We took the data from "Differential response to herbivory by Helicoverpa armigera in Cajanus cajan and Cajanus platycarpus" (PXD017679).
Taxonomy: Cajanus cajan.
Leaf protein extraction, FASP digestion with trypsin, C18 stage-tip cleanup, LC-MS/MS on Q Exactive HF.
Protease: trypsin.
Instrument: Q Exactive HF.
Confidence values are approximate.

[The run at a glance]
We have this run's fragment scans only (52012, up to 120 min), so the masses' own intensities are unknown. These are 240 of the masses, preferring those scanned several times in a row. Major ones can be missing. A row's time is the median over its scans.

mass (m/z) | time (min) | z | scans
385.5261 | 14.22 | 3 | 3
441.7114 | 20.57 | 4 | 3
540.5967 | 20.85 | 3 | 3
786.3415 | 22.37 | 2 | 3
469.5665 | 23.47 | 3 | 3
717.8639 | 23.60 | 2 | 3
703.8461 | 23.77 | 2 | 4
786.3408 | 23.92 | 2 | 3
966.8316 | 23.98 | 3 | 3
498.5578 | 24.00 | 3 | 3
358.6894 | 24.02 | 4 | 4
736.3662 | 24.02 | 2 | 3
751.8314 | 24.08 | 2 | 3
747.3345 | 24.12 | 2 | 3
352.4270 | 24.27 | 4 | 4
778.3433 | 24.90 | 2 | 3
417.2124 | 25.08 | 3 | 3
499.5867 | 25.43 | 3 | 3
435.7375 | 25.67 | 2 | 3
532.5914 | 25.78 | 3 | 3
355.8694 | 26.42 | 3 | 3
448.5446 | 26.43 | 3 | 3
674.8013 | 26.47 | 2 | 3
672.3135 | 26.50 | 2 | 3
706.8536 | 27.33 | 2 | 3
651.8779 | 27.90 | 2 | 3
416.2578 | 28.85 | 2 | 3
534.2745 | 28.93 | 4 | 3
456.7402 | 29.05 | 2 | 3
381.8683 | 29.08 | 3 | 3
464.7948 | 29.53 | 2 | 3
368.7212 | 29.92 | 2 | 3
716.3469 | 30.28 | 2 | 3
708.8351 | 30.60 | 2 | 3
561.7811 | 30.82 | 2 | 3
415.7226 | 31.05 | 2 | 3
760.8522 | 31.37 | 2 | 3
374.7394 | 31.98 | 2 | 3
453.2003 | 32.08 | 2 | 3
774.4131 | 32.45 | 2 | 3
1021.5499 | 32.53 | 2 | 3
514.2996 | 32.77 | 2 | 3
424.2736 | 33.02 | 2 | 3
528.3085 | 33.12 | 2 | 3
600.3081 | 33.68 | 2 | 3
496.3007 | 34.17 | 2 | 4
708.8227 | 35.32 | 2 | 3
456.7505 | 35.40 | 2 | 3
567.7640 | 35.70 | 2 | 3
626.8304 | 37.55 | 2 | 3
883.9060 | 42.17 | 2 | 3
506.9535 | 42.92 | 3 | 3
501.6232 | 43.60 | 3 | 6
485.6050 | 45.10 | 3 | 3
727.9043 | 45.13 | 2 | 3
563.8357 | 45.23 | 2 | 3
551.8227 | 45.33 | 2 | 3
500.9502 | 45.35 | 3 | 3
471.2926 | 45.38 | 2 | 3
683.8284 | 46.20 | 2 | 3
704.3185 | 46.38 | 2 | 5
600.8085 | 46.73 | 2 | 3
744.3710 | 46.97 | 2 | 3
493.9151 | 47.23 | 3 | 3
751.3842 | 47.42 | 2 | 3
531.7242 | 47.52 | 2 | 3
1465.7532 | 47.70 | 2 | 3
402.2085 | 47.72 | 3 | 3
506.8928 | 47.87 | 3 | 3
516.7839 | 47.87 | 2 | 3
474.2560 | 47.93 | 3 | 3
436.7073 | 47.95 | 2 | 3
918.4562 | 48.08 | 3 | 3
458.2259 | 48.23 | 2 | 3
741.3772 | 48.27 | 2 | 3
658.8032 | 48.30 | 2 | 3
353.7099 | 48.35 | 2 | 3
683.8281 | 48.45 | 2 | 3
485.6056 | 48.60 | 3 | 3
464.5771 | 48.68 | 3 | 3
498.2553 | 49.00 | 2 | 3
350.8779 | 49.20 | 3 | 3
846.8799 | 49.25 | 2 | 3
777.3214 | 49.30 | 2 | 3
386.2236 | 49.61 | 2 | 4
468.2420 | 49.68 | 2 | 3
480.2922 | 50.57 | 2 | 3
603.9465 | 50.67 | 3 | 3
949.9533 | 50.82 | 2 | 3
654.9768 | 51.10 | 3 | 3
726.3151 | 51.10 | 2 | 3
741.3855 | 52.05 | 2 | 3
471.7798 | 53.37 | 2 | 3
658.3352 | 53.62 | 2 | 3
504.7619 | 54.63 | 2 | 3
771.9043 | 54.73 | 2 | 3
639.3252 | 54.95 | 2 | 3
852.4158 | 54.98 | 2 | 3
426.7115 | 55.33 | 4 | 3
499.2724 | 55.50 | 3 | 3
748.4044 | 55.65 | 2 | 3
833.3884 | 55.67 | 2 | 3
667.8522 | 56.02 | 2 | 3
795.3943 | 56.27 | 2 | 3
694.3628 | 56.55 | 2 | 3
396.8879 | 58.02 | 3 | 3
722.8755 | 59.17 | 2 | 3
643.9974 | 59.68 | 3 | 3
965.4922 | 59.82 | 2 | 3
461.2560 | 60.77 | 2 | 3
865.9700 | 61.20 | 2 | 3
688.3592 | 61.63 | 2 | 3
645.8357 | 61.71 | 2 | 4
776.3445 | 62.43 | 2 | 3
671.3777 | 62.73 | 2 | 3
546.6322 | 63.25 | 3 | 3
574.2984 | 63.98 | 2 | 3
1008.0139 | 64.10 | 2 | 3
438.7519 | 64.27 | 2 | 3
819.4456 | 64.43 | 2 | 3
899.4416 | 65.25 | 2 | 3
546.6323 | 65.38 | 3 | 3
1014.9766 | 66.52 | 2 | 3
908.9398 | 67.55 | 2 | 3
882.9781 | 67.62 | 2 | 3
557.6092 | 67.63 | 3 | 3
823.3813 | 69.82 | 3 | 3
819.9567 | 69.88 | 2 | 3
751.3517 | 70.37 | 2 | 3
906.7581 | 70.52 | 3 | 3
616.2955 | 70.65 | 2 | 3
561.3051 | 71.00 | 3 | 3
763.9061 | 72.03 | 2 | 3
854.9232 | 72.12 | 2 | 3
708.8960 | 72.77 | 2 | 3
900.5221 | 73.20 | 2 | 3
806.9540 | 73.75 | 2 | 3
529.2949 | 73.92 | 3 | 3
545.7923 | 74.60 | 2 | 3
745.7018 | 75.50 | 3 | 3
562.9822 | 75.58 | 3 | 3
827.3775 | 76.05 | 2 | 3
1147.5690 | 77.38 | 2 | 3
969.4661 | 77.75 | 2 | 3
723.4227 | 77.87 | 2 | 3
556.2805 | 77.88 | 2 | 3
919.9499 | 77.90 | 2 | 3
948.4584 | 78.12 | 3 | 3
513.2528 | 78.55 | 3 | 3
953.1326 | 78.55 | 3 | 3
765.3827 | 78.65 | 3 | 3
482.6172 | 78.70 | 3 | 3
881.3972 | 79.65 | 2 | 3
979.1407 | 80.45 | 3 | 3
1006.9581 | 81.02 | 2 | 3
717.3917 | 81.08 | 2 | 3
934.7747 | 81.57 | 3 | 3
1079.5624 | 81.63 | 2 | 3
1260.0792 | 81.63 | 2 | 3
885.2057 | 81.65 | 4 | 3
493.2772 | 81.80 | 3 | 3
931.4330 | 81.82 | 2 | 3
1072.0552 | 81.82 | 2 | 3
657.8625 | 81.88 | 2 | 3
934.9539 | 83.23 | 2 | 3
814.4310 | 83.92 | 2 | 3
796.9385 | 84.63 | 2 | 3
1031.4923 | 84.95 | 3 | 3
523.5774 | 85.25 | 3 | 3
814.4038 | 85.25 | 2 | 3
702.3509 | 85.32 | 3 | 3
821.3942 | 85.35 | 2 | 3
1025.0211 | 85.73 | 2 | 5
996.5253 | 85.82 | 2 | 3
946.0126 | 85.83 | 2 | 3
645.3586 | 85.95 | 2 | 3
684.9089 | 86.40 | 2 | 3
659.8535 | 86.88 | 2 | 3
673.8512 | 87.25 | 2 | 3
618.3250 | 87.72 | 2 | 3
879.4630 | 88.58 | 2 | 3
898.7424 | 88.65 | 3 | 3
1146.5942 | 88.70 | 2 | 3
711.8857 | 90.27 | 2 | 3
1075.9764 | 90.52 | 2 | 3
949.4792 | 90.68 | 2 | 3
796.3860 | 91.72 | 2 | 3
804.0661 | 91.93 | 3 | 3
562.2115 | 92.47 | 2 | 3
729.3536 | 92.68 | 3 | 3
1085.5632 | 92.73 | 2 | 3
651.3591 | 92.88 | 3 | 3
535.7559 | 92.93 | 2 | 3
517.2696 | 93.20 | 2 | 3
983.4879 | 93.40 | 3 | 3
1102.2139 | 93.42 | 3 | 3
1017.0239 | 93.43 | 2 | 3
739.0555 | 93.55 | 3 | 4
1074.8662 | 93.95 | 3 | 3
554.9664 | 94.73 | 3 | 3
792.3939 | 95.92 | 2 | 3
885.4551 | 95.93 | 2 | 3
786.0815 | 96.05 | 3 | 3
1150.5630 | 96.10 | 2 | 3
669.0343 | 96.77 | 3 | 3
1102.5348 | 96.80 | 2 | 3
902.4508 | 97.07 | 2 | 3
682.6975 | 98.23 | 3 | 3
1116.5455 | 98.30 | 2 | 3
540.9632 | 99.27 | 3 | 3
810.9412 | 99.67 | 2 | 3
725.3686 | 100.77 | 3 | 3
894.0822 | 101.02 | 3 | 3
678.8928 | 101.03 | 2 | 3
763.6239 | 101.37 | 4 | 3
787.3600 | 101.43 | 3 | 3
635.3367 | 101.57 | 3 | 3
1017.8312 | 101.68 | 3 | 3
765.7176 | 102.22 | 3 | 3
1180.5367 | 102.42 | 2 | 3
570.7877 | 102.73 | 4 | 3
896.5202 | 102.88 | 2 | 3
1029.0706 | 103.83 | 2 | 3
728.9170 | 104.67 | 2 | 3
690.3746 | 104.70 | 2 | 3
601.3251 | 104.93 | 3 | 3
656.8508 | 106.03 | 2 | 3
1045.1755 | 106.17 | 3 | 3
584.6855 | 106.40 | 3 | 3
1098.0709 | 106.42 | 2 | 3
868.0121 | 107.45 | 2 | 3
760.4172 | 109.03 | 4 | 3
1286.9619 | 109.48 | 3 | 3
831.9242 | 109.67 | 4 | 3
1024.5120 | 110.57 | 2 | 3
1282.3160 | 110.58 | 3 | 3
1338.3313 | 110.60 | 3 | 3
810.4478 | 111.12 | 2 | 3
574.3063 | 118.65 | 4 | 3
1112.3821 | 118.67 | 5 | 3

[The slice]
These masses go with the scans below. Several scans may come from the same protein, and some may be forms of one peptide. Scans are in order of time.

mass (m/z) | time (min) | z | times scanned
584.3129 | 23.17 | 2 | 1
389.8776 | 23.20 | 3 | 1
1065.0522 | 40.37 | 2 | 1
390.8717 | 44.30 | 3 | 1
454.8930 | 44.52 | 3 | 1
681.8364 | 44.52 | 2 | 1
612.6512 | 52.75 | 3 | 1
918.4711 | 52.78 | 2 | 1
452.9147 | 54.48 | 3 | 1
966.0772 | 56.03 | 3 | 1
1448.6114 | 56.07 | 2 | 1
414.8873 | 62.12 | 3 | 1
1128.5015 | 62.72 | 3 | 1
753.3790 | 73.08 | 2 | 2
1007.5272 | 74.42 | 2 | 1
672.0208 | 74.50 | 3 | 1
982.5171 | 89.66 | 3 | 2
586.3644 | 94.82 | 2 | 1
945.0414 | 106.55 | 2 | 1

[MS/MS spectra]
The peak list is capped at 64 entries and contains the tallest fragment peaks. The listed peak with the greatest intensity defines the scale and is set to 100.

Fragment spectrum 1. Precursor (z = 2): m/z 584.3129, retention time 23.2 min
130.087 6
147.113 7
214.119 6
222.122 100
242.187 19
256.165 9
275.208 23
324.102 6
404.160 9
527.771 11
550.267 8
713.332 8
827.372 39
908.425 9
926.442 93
Putative peptide: IKVNYC(cam)DKK (99%)
Interpreted peaks: y7 at 926.442; y6 at 827.372; y2 at 275.208; b2 at 242.187; y8^2 at 527.771; y7-18 at 908.425; C(cam)DK internal at 404.160; y5 at 713.332; y4 at 550.267; y1 at 147.113; VN internal at 214.119; YC(cam) internal at 324.102; y1-17 at 130.087

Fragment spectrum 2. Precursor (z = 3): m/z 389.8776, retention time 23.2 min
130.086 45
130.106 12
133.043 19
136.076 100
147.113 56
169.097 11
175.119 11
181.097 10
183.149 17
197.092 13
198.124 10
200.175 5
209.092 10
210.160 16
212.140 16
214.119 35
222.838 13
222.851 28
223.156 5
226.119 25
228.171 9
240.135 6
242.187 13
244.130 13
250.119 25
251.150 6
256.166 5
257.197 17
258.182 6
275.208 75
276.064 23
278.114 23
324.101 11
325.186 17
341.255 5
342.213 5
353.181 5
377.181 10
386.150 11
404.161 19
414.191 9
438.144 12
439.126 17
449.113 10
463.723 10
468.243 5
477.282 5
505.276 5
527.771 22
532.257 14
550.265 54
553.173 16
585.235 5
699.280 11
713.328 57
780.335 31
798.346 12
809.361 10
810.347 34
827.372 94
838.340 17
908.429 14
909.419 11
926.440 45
Same neutral mass as scan 1, at another charge and at about the same time. Shared peaks include that scan's b2, y1, y2, y4, y5, y6, y7 and y8^2.
Putative peptide: IKVNYC(cam)DKK (99%)
Interpreted peaks: imm(Y) at 136.076; y6 at 827.372; y2 at 275.208; y5 at 713.328; y1 at 147.113; y4 at 550.265; y1-17 at 130.086; y7 at 926.440; VN internal at 214.119; y6-17 at 810.347; NY-28 internal at 250.119; C(cam)D internal at 276.064; NY internal at 278.114; y8^2 at 527.771; imm(C(cam)) at 133.043; C(cam)DK internal at 404.161; YC(cam)D internal at 439.126; y2-18 at 257.197; NYC(cam)D internal at 553.173; y4-18 at 532.257; y7-18 at 908.429; DK internal at 244.130; b2 at 242.187; NYC(cam) internal at 438.144; y7-17 at 909.419; YC(cam) internal at 324.101; y7^2 at 463.723; y6-18 at 809.361; VNY internal at 377.181; y6^2 at 414.191; KV internal at 228.171; y2-17 at 258.182; KVN internal at 342.213; KVNY internal at 505.276; b3 at 341.255; KV-28 internal at 200.175

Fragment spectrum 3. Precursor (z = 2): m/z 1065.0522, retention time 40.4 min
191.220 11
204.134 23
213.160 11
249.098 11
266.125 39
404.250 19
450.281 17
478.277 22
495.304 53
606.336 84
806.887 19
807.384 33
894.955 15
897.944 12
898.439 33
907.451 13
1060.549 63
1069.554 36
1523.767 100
Putative peptide: LVQHQPTQHPTSEELSIGK (90%)
Interpreted peaks: y14 at 1523.767; b5 at 606.336; y10 at 1060.549; QH internal at 266.125; b9 at 1069.554; b16-17^2 at 898.439; b14^2 13C at 807.384; y2 at 204.134; b4 at 478.277; y4 at 404.250; b14^2 at 806.887; a4 at 450.281; y16^2 at 894.955; b16-18^2 at 897.944; b2 at 213.160

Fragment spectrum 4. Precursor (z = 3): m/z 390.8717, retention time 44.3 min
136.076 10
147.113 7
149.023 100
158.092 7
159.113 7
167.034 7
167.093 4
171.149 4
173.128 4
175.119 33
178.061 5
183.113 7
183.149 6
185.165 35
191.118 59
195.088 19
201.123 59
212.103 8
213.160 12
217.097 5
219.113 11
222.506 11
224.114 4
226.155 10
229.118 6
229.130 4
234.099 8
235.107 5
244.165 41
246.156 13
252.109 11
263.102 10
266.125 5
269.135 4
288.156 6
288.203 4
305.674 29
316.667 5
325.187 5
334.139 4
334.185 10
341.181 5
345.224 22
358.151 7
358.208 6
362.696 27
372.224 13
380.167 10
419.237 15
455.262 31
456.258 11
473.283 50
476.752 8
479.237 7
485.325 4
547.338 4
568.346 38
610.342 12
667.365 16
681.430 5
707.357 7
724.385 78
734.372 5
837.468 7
Putative peptide: AFDLGGHQVAR (99%)
Interpreted peaks: y7 at 724.385; DL-28 internal at 201.123; a2 at 191.118; y4 at 473.283; y1 at 175.119; y5^2 at 305.674; y7^2 at 362.696; y3 at 345.224; GH internal at 195.088; y6 at 667.365; y8^2 at 419.237; y2 at 246.156; y5 at 610.342; y4-17 at 456.258; GGH internal at 252.109; b2 at 219.113; y6^2 at 334.185; GGHQ internal at 380.167; FD internal at 263.102; y9^2 at 476.752; y1-17 at 158.092; y8 at 837.468; y7-17 at 707.357; DL internal at 229.118; FD-28 internal at 235.107; HQ internal at 266.125; GH-28 internal at 167.093; b3 at 334.139; y2-17 at 229.130

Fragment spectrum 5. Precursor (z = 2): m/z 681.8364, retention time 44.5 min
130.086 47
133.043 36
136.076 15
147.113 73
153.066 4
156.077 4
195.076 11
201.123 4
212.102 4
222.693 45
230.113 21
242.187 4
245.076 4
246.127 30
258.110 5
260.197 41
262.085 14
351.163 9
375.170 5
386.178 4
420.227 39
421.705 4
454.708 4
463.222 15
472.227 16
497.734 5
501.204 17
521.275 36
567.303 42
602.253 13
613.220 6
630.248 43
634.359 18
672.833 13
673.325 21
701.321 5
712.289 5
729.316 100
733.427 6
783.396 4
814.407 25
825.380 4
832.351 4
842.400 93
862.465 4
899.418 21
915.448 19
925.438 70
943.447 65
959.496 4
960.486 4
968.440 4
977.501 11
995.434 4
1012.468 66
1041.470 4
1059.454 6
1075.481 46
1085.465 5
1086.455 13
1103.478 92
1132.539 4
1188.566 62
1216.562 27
Putative peptide: NDRDEVLTC(cam)IK (99%)
Interpreted peaks: b6 at 729.316; b7 at 842.400; b9 at 1103.478; y1 at 147.113; b8-18 at 925.438; b8 at 943.447; a10 at 1188.566; y1-17 at 130.086; a9 at 1075.481; b5 at 630.248; y9^2 at 567.303; y2 at 260.197; y3 at 420.227; imm(C(cam)) at 133.043; y4 at 521.275; b10 at 1216.562; a7 at 814.407; prec-17^2 at 673.325; a8 at 915.448; y5 at 634.359; b4 at 501.204; b8^2 at 472.227; b8-18^2 at 463.222; TC(cam) internal at 262.085; b9-17 at 1086.455; prec-18^2 at 672.833; a5 at 602.253; y8 at 977.501; y6 at 733.427; b5-17 at 613.220; b6-17 at 712.289; a6 at 701.321; LTC(cam) internal at 375.170; b9-18 at 1085.465; y2-18 at 242.187; y7 at 862.465; b7-17 at 825.380; b7^2 at 421.705; b3 at 386.178; DE internal at 245.076

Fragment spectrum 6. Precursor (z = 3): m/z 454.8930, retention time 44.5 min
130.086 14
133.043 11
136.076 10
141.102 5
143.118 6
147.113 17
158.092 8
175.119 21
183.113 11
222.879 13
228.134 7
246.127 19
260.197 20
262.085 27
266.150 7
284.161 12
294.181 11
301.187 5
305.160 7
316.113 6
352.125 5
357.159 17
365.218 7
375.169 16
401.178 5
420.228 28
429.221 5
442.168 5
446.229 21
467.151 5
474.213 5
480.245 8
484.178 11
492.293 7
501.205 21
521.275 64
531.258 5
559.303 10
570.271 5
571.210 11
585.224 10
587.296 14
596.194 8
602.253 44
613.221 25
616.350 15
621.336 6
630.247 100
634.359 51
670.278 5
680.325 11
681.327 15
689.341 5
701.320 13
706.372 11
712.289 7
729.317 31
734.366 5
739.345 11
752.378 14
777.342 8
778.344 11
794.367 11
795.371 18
Same neutral mass as scan 5, at another charge and at about the same time. The peaks in common include that scan's b4, b5, b6, y1, y2, y3, y4 and y5.
Putative peptide: NDRDEVLTC(cam)IK (99%)
Interpreted peaks: b5 at 630.247; y4 at 521.275; y5 at 634.359; a5 at 602.253; b6 at 729.317; y3 at 420.228; TC(cam) internal at 262.085; b5-17 at 613.221; b4 at 501.205; y2 at 260.197; LTC(cam)-18 internal at 357.159; y1 at 147.113; LTC(cam) internal at 375.169; y5-18 at 616.350; y1-17 at 130.086; a6 at 701.320; imm(C(cam)) at 133.043; b4-17 at 484.178; y8-18^2 at 480.245; b6-17 at 712.289; RDE internal at 401.178

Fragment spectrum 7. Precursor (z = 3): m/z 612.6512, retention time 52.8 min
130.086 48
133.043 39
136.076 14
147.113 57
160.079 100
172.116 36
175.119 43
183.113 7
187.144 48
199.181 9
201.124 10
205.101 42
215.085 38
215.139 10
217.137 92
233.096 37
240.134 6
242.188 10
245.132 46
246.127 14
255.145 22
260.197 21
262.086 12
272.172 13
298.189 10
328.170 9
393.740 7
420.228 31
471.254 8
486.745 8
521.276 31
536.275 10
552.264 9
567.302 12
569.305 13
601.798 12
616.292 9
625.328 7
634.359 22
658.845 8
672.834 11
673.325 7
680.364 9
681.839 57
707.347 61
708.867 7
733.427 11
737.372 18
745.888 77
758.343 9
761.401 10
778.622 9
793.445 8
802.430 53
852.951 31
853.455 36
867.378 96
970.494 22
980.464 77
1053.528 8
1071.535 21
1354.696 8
Compared with scan 5, this peptide measures about 473.27 Da heavier. The peaks in common include that scan's y1, y2, y3, y4, y5, y6 and y9^2. Moved by the same mass, divided by the ion's charge: that scan's b8^2 to 708.867 (b12^2 here).
Putative peptide: MTLKNDRDEVLTC(cam)IK (99%)
Interpreted peaks: y12^2 at 745.888; y11^2 at 681.839; y1 at 147.113; y13^2 at 802.430; TL-28 internal at 187.144; y1-17 at 130.086; a2 at 205.101; imm(C(cam)) at 133.043; b2-18 at 215.085; b2 at 233.096; y14^2 13C at 853.455; y14^2 at 852.951; y3 at 420.228; y4 at 521.276; y5 at 634.359; y2 at 260.197; y12-17^2 at 737.372; TC(cam) internal at 262.086; b10^2 at 601.798; y9^2 at 567.302; y6 at 733.427; y11-18^2 at 672.834; TL internal at 215.139; y2-18 at 242.188; b3-18 at 328.170; b9^2 at 552.264; LKND internal at 471.254; b12^2 at 708.867; y11-17^2 at 673.325

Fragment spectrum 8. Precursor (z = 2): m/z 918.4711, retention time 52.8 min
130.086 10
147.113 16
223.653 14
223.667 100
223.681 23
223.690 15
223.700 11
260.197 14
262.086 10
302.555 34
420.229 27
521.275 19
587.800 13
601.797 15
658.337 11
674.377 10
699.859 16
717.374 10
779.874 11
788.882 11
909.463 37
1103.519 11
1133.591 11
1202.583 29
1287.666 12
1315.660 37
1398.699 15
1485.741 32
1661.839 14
Same neutral mass as scan 7, at another charge and at about the same time. Recurring here: that scan's b10^2, y1, y2, y3 and y4.
Putative peptide: MTLKNDRDEVLTC(cam)IK (99%)
Interpreted peaks: prec-18^2 at 909.463; b11 at 1315.660; b10 at 1202.583; y3 at 420.229; y4 at 521.275; b12-18^2 at 699.859; y1 at 147.113; b12-18 at 1398.699; b10^2 at 601.797; y2 at 260.197; a11 at 1287.666; b13-18^2 at 779.874; y9 at 1133.591; b9 at 1103.519; b13^2 at 788.882; b11^2 at 658.337; y1-17 at 130.086; TC(cam) internal at 262.086

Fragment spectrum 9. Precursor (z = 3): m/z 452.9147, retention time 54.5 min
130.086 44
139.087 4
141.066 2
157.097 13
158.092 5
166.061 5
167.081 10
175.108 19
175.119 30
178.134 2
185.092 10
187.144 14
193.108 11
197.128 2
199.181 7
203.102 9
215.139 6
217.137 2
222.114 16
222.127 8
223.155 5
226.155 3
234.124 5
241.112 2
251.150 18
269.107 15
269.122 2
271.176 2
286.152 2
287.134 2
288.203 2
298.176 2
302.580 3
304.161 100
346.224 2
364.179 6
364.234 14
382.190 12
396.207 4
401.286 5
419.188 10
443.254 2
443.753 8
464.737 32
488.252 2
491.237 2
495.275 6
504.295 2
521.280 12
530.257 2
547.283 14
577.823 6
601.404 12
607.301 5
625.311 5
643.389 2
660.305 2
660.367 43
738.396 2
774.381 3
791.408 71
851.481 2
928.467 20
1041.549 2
Putative peptide: TTLLHMLKDER (99%)
Interpreted peaks: y2 at 304.161; y6 at 791.408; y5 at 660.367; y7^2 at 464.737; y1 at 175.119; y7 at 928.467; a2 at 175.108; LH internal at 251.150; HM internal at 269.107; TL-28 internal at 187.144; LLH internal at 364.234; y4 at 547.283; LHM internal at 382.190; y8^2 at 521.280; b2-18 at 185.092; y3 at 419.188; b2 at 203.102; TL internal at 215.139; y9^2 at 577.823; LLHM internal at 495.275; LH-28 internal at 223.155; y1-17 at 158.092; y6^2 at 396.207; y6-17 at 774.381; b3-18 at 298.176; y8 at 1041.549; y2-17 at 287.134; y2-18 at 286.152; HM-28 internal at 241.112; y4-17 at 530.257; MLKD internal at 488.252; TL-18 internal at 197.128

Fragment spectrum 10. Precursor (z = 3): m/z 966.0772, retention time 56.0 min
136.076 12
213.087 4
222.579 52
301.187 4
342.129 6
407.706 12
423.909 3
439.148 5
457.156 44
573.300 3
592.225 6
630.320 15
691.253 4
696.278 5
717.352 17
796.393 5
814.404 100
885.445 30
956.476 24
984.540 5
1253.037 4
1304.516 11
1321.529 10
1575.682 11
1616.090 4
Putative peptide: MYQGGAGPDMGGAGAPDEDYAAPSGGSGAGPK (90%)
Interpreted peaks: y10 at 814.404; PDED internal at 457.156; y11 at 885.445; y12 at 956.476; y9 at 717.352; y8 at 630.320; imm(Y) at 136.076; y10^2 at 407.706; y17 at 1575.682; b15 at 1321.529; PDE internal at 342.129; y10-18 at 796.393; y3 at 301.187; PD internal at 213.087; PDEDYA internal at 691.253; y7 at 573.300

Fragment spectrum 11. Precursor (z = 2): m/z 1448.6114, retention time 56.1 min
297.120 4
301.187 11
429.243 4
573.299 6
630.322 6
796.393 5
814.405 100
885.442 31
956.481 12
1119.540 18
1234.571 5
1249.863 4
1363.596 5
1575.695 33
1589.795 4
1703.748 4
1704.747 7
Same neutral mass as scan 10, at another charge and at about the same time. The peaks in common include scan 10's y3, y7, y8, y10, y11, y12 and y17.
Putative peptide: MYQGGAGPDMGGAGAPDEDYAAPSGGSGAGPK (90%)
Interpreted peaks: y10 at 814.405; y17 at 1575.695; y11 at 885.442; y13 at 1119.540; y12 at 956.481; y3 at 301.187; y19 13C at 1704.747; y7 at 573.299; y8 at 630.322; y14 at 1234.571; y10-18 at 796.393; y19 at 1703.748; y5 at 429.243

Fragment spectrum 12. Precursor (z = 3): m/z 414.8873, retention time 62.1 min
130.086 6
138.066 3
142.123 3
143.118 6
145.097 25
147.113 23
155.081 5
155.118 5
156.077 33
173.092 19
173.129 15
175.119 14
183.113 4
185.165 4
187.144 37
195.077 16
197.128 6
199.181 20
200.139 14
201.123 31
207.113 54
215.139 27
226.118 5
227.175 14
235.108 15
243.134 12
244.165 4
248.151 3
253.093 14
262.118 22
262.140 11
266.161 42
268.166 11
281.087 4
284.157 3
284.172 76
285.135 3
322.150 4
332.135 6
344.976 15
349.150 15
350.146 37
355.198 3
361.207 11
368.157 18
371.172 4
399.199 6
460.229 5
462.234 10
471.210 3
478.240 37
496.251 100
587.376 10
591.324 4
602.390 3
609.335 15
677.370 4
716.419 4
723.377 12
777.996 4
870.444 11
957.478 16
Putative peptide: ATLSFNIPDHK (99%)
Interpreted peaks: y4 at 496.251; y2 at 284.172; y2-18 at 266.161; y4-18 at 478.240; PDH internal at 350.146; a2 at 145.097; y1 at 147.113; b2 at 173.092; y8 at 957.478; y5 at 609.335; SFN internal at 349.150; y6 at 723.377; y7 at 870.444; b3-18 at 268.166; LSFN internal at 462.234; y3 at 399.199; y1-17 at 130.086; b2-18 at 155.081; y5-18 at 591.324; b4-18 at 355.198

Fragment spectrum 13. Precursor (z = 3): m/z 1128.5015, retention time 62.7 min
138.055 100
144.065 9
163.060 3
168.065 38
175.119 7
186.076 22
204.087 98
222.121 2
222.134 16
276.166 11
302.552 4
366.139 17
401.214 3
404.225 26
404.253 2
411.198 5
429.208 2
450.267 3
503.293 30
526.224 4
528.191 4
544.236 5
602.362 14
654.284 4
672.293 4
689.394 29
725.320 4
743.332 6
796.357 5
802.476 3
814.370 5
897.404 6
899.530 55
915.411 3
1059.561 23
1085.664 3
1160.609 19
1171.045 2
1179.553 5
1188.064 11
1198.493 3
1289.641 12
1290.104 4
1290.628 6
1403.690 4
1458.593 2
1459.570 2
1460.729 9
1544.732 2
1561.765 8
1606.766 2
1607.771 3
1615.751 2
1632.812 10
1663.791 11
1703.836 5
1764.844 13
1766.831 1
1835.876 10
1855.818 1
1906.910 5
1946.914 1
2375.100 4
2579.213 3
Putative peptide: none found

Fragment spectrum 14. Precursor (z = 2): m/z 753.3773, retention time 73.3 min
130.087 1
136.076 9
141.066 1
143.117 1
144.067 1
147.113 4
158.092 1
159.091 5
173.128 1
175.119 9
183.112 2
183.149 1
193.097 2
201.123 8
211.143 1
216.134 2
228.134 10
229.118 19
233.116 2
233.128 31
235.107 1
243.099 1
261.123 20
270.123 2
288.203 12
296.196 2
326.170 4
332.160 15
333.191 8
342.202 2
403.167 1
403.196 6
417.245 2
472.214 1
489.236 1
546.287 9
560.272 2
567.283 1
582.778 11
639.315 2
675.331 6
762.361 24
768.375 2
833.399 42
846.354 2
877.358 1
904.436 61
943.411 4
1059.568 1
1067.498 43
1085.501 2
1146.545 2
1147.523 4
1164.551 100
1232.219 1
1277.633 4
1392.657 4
Putative peptide: IDIPYAASEEELR (99%)
Interpreted peaks: y10 at 1164.551; y8 at 904.436; y9 at 1067.498; y7 at 833.399; PY-28 internal at 233.128; y6 at 762.361; PY internal at 261.123; b2 at 229.118; PYA internal at 332.160; y2 at 288.203; y10^2 at 582.778; imm(Y) at 136.076; y1 at 175.119; y4 at 546.287; a2 at 201.123; PYAA internal at 403.196; y5 at 675.331; y12 at 1392.657; y11 at 1277.633; DIP internal at 326.170; y10-17 at 1147.523; y3 at 417.245; y10-18 at 1146.545; y11^2 at 639.315; b3 at 342.202; IP-28 internal at 183.149; DIPY internal at 489.236; YA internal at 235.107; IP internal at 211.143; y1-17 at 158.092

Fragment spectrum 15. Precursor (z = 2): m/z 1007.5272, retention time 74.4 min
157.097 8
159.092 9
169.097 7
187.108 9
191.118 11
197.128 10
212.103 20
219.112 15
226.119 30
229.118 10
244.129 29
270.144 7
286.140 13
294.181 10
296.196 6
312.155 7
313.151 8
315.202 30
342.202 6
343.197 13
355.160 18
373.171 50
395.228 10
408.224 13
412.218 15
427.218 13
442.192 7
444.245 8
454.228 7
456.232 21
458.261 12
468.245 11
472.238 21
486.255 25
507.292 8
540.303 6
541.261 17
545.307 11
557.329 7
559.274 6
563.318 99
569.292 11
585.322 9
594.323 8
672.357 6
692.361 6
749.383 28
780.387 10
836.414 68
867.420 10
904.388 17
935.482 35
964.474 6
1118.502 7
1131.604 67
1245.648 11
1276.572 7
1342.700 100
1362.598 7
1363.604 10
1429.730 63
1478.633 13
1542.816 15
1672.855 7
Putative peptide: VSGVEISPNPVVSGEPATFK (99%)
Interpreted peaks: y13 at 1342.700; y5 at 563.318; y8 at 836.414; y11 at 1131.604; y14 at 1429.730; SGVE internal at 373.171; y9 at 935.482; a4 at 315.202; b3-18 at 226.119; b3 at 244.129; y7 at 749.383; b5 at 472.238; PN internal at 212.103; GEPA internal at 355.160; ISPN internal at 412.218; y15 at 1542.816; PNPV internal at 408.224; GVE internal at 286.140; b4 at 343.197; EISP internal at 427.218; y5-18 at 545.307; y12 at 1245.648; PVVSGE internal at 569.292; VE internal at 229.118; y2 at 294.181; y3 at 395.228; PV internal at 197.128; b6 at 585.322; b2 at 187.108; a5 at 444.245; GV internal at 157.097; PNPVVS internal at 594.323; PNPVV internal at 507.292; b2-18 at 169.097; PAT internal at 270.144; b5-18 at 454.228; a6 at 557.329; VEI internal at 342.202; PVV internal at 296.196; b7 at 672.357; y6 at 692.361

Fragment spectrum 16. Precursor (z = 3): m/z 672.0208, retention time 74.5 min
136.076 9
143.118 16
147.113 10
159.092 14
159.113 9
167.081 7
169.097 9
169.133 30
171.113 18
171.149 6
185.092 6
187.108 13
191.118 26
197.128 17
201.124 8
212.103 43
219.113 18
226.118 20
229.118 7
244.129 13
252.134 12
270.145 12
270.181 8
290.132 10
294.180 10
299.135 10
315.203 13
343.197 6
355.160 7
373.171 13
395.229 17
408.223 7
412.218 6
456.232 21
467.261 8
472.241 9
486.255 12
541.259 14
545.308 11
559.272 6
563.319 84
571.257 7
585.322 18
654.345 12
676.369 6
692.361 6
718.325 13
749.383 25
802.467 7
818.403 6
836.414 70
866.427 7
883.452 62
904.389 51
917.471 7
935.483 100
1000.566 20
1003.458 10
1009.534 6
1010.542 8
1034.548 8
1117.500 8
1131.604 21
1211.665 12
Same neutral mass as scan 15, in a different charge state and at about the same time. The peaks in common include that scan's y2, y3, y5, y6, y7, y8, y9 and y11.
Putative peptide: VSGVEISPNPVVSGEPATFK (99%)
Interpreted peaks: y9 at 935.483; y5 at 563.319; y8 at 836.414; b9 at 883.452; PN internal at 212.103; PV-28 internal at 169.133; y7 at 749.383; y11 at 1131.604; b3-18 at 226.118; b6 at 585.322; y3 at 395.229; PV internal at 197.128; SGVE internal at 373.171; b3 at 244.129; a4 at 315.203; b2 at 187.108; b7-18 at 654.345; PAT-18 internal at 252.134; PAT internal at 270.145; y5-18 at 545.308; SPN internal at 299.135; y2 at 294.180; y1 at 147.113; b2-18 at 169.097; a2 at 159.113; b5 at 472.241; y10 at 1034.548; IS internal at 201.124; GEPA internal at 355.160; PNPV internal at 408.223; y9-18 at 917.471; SP-18 internal at 167.081; VE internal at 229.118; b9-17 at 866.427; SP internal at 185.092; y6 at 692.361; ISPN internal at 412.218; y8-18 at 818.403; b4 at 343.197

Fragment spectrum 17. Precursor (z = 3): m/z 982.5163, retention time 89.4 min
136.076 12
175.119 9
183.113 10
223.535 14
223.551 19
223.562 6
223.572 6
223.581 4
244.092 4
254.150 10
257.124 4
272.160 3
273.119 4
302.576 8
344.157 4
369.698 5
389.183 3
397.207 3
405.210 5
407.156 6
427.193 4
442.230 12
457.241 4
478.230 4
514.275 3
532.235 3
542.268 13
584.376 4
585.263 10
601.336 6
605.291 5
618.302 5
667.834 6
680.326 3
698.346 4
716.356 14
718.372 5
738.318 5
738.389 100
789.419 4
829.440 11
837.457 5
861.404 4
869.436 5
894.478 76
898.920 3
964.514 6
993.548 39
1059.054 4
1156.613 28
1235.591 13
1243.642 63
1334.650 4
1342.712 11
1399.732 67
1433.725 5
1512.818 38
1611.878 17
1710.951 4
Putative peptide: ISATSGQAIYGGEVVIGVSYVGVPVHTER (99%)
Interpreted peaks: y6 at 738.389; y8 at 894.478; y13 at 1399.732; y11 at 1243.642; y9 at 993.548; y14 at 1512.818; y10 at 1156.613; y15 at 1611.878; b8 at 716.356; b13 at 1235.591; y4 at 542.268; b5-18 at 442.230; imm(Y) at 136.076; b9 at 829.440; y12 at 1342.712; b2-18 at 183.113; b3-18 at 254.150; y1 at 175.119; YGGE internal at 407.156; b15 at 1433.725; y7 at 837.457; y3 at 405.210; y6^2 at 369.698; SGQA internal at 344.157; b8-18 at 698.346; GQA internal at 257.124; SGQ internal at 273.119; GGE internal at 244.092; y16 at 1710.951; b14 at 1334.650; y20^2 at 1059.054; b3 at 272.160

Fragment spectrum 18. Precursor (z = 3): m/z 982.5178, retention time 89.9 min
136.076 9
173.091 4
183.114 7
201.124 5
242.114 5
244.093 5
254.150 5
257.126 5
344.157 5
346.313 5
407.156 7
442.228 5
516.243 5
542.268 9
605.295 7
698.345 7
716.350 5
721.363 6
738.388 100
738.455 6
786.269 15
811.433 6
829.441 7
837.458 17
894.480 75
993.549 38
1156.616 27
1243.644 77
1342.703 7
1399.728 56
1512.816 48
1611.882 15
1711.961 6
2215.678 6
Same precursor as scan 17. Recurring here: scan 17's y8, y9, y10, y11, y12, y13, y14 and y15.
Putative peptide: ISATSGQAIYGGEVVIGVSYVGVPVHTER (99%)
Interpreted peaks: y6 at 738.388; y11 at 1243.644; y8 at 894.480; y13 at 1399.728; y14 at 1512.816; y9 at 993.549; y10 at 1156.616; y7 at 837.458; y15 at 1611.882; imm(Y) at 136.076; y4 at 542.268; b8-18 at 698.345; YGGE internal at 407.156; y12 at 1342.703; b2-18 at 183.114; b9 at 829.441; b9-18 at 811.433; y6-17 at 721.363; b8 at 716.350; b3-18 at 254.150; b2 at 201.124; b5-18 at 442.228; GGE internal at 244.093; SGQA internal at 344.157; GQA internal at 257.126; AT internal at 173.091

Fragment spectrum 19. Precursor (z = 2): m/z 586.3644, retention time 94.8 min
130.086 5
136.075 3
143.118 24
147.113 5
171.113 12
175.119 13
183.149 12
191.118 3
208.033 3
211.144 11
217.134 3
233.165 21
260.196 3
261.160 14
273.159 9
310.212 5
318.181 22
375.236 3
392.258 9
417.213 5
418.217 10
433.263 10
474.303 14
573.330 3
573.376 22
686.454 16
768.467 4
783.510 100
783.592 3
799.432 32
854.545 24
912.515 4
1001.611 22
Putative peptide: GIFAPLVVVTR (99%)
Interpreted peaks: y7 at 783.510; a2 at 143.118; y8 at 854.545; b3 at 318.181; y5 at 573.376; y9 at 1001.611; IF-28 internal at 233.165; y6 at 686.454; y4 at 474.303; IF internal at 261.160; y1 at 175.119; PL-28 internal at 183.149; b2 at 171.113; PL internal at 211.144; y7^2 at 392.258; PLV internal at 310.212; y3 at 375.236

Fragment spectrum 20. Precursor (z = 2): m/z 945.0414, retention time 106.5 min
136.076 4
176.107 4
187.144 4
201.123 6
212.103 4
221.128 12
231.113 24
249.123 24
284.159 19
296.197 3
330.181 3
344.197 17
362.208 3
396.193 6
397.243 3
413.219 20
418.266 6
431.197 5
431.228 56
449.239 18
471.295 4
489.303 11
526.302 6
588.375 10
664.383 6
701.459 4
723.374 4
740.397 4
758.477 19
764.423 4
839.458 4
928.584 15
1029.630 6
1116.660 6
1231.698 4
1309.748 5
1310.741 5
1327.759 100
Putative peptide: FTLSIPNSTGLGLVATGLK (99%)
Interpreted peaks: y14 at 1327.759; b4-18 at 431.228; b2 at 249.123; b2-18 at 231.113; y8 at 758.477; b4 at 449.239; b3-18 at 344.197; y10 at 928.584; a2 at 221.128; y5 at 489.303; y6 at 588.375; y14^2 at 664.383; y11 at 1029.630; LS internal at 201.123; y12 at 1116.660; y4 at 418.266; y14-17 at 1310.741; y14-18 at 1309.748; PN internal at 212.103; y5-18 at 471.295; y7 at 701.459; b3 at 362.208

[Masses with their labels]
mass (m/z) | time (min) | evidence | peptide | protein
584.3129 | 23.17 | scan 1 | IKVNYC(cam)DKK | Phosphatidylglycerol/phosphatidylinositol transfer protein (A0A151RAP7)
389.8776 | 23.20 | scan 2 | IKVNYC(cam)DKK | Phosphatidylglycerol/phosphatidylinositol transfer protein (A0A151RAP7)
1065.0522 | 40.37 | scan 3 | LVQHQPTQHPTSEELSIGK | a variant or close relative of small monomeric GTPase (A0A151TW94)
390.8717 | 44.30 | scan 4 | AFDLGGHQVAR | a variant or close relative of small monomeric GTPase (A0A151TW94)
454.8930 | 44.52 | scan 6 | NDRDEVLTC(cam)IK | Phosphatidylglycerol/phosphatidylinositol transfer protein (A0A151RAP7)
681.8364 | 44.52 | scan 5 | NDRDEVLTC(cam)IK | Phosphatidylglycerol/phosphatidylinositol transfer protein (A0A151RAP7)
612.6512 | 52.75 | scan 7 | MTLKNDRDEVLTC(cam)IK | Phosphatidylglycerol/phosphatidylinositol transfer protein (A0A151RAP7)
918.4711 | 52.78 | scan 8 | MTLKNDRDEVLTC(cam)IK | Phosphatidylglycerol/phosphatidylinositol transfer protein (A0A151RAP7)
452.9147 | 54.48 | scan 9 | TTLLHMLKDER | small monomeric GTPase (A0A151TW94)
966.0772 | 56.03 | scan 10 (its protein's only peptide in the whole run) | MYQGGAGPDMGGAGAPDEDYAAPSGGSGAGPK | Heat shock cognate 70 kDa protein (A0A151TUP6) (rests on one peptide)
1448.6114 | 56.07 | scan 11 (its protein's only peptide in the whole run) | MYQGGAGPDMGGAGAPDEDYAAPSGGSGAGPK | Heat shock cognate 70 kDa protein (A0A151TUP6) (rests on one peptide)
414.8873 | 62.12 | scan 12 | ATLSFNIPDHK | Mitochondrial outer membrane protein porin 6 (A0A151SRP2)
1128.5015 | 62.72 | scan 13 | no label | -
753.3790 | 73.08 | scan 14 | IDIPYAASEEELR | small monomeric GTPase (A0A151TW94)
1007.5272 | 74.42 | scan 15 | VSGVEISPNPVVSGEPATFK | Phosphatidylglycerol/phosphatidylinositol transfer protein (A0A151RAP7)
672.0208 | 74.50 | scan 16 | VSGVEISPNPVVSGEPATFK | Phosphatidylglycerol/phosphatidylinositol transfer protein (A0A151RAP7)
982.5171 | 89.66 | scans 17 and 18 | ISATSGQAIYGGEVVIGVSYVGVPVHTER | Phosphatidylglycerol/phosphatidylinositol transfer protein (A0A151RAP7)
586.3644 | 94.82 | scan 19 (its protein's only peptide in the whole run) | GIFAPLVVVTR | Protein PROTON GRADIENT REGULATION 5, chloroplastic (A0A151SPB2) (rests on one peptide)
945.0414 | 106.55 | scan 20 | FTLSIPNSTGLGLVATGLK | Mitochondrial outer membrane protein porin 6 (A0A151SRP2)

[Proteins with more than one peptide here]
- Scans 1, 2, 5, 6, 7, 8, 15, 16, 17 and 18: 5 peptides of Phosphatidylglycerol/phosphatidylinositol transfer protein (KK1_038969, A0A151RAP7). These scans cover residues 29-37, 44-92 and 129-143 of its 157 residues.
- Scans 3, 4, 9 and 14: 4 peptides of small monomeric GTPase (KK1_010545, A0A151TW94) or of its close relatives.
- Scans 12 and 20: 2 peptides of Mitochondrial outer membrane protein porin 6 (KK1_003718, A0A151SRP2). These scans cover residues 13-31 and 76-86 of its 261 residues.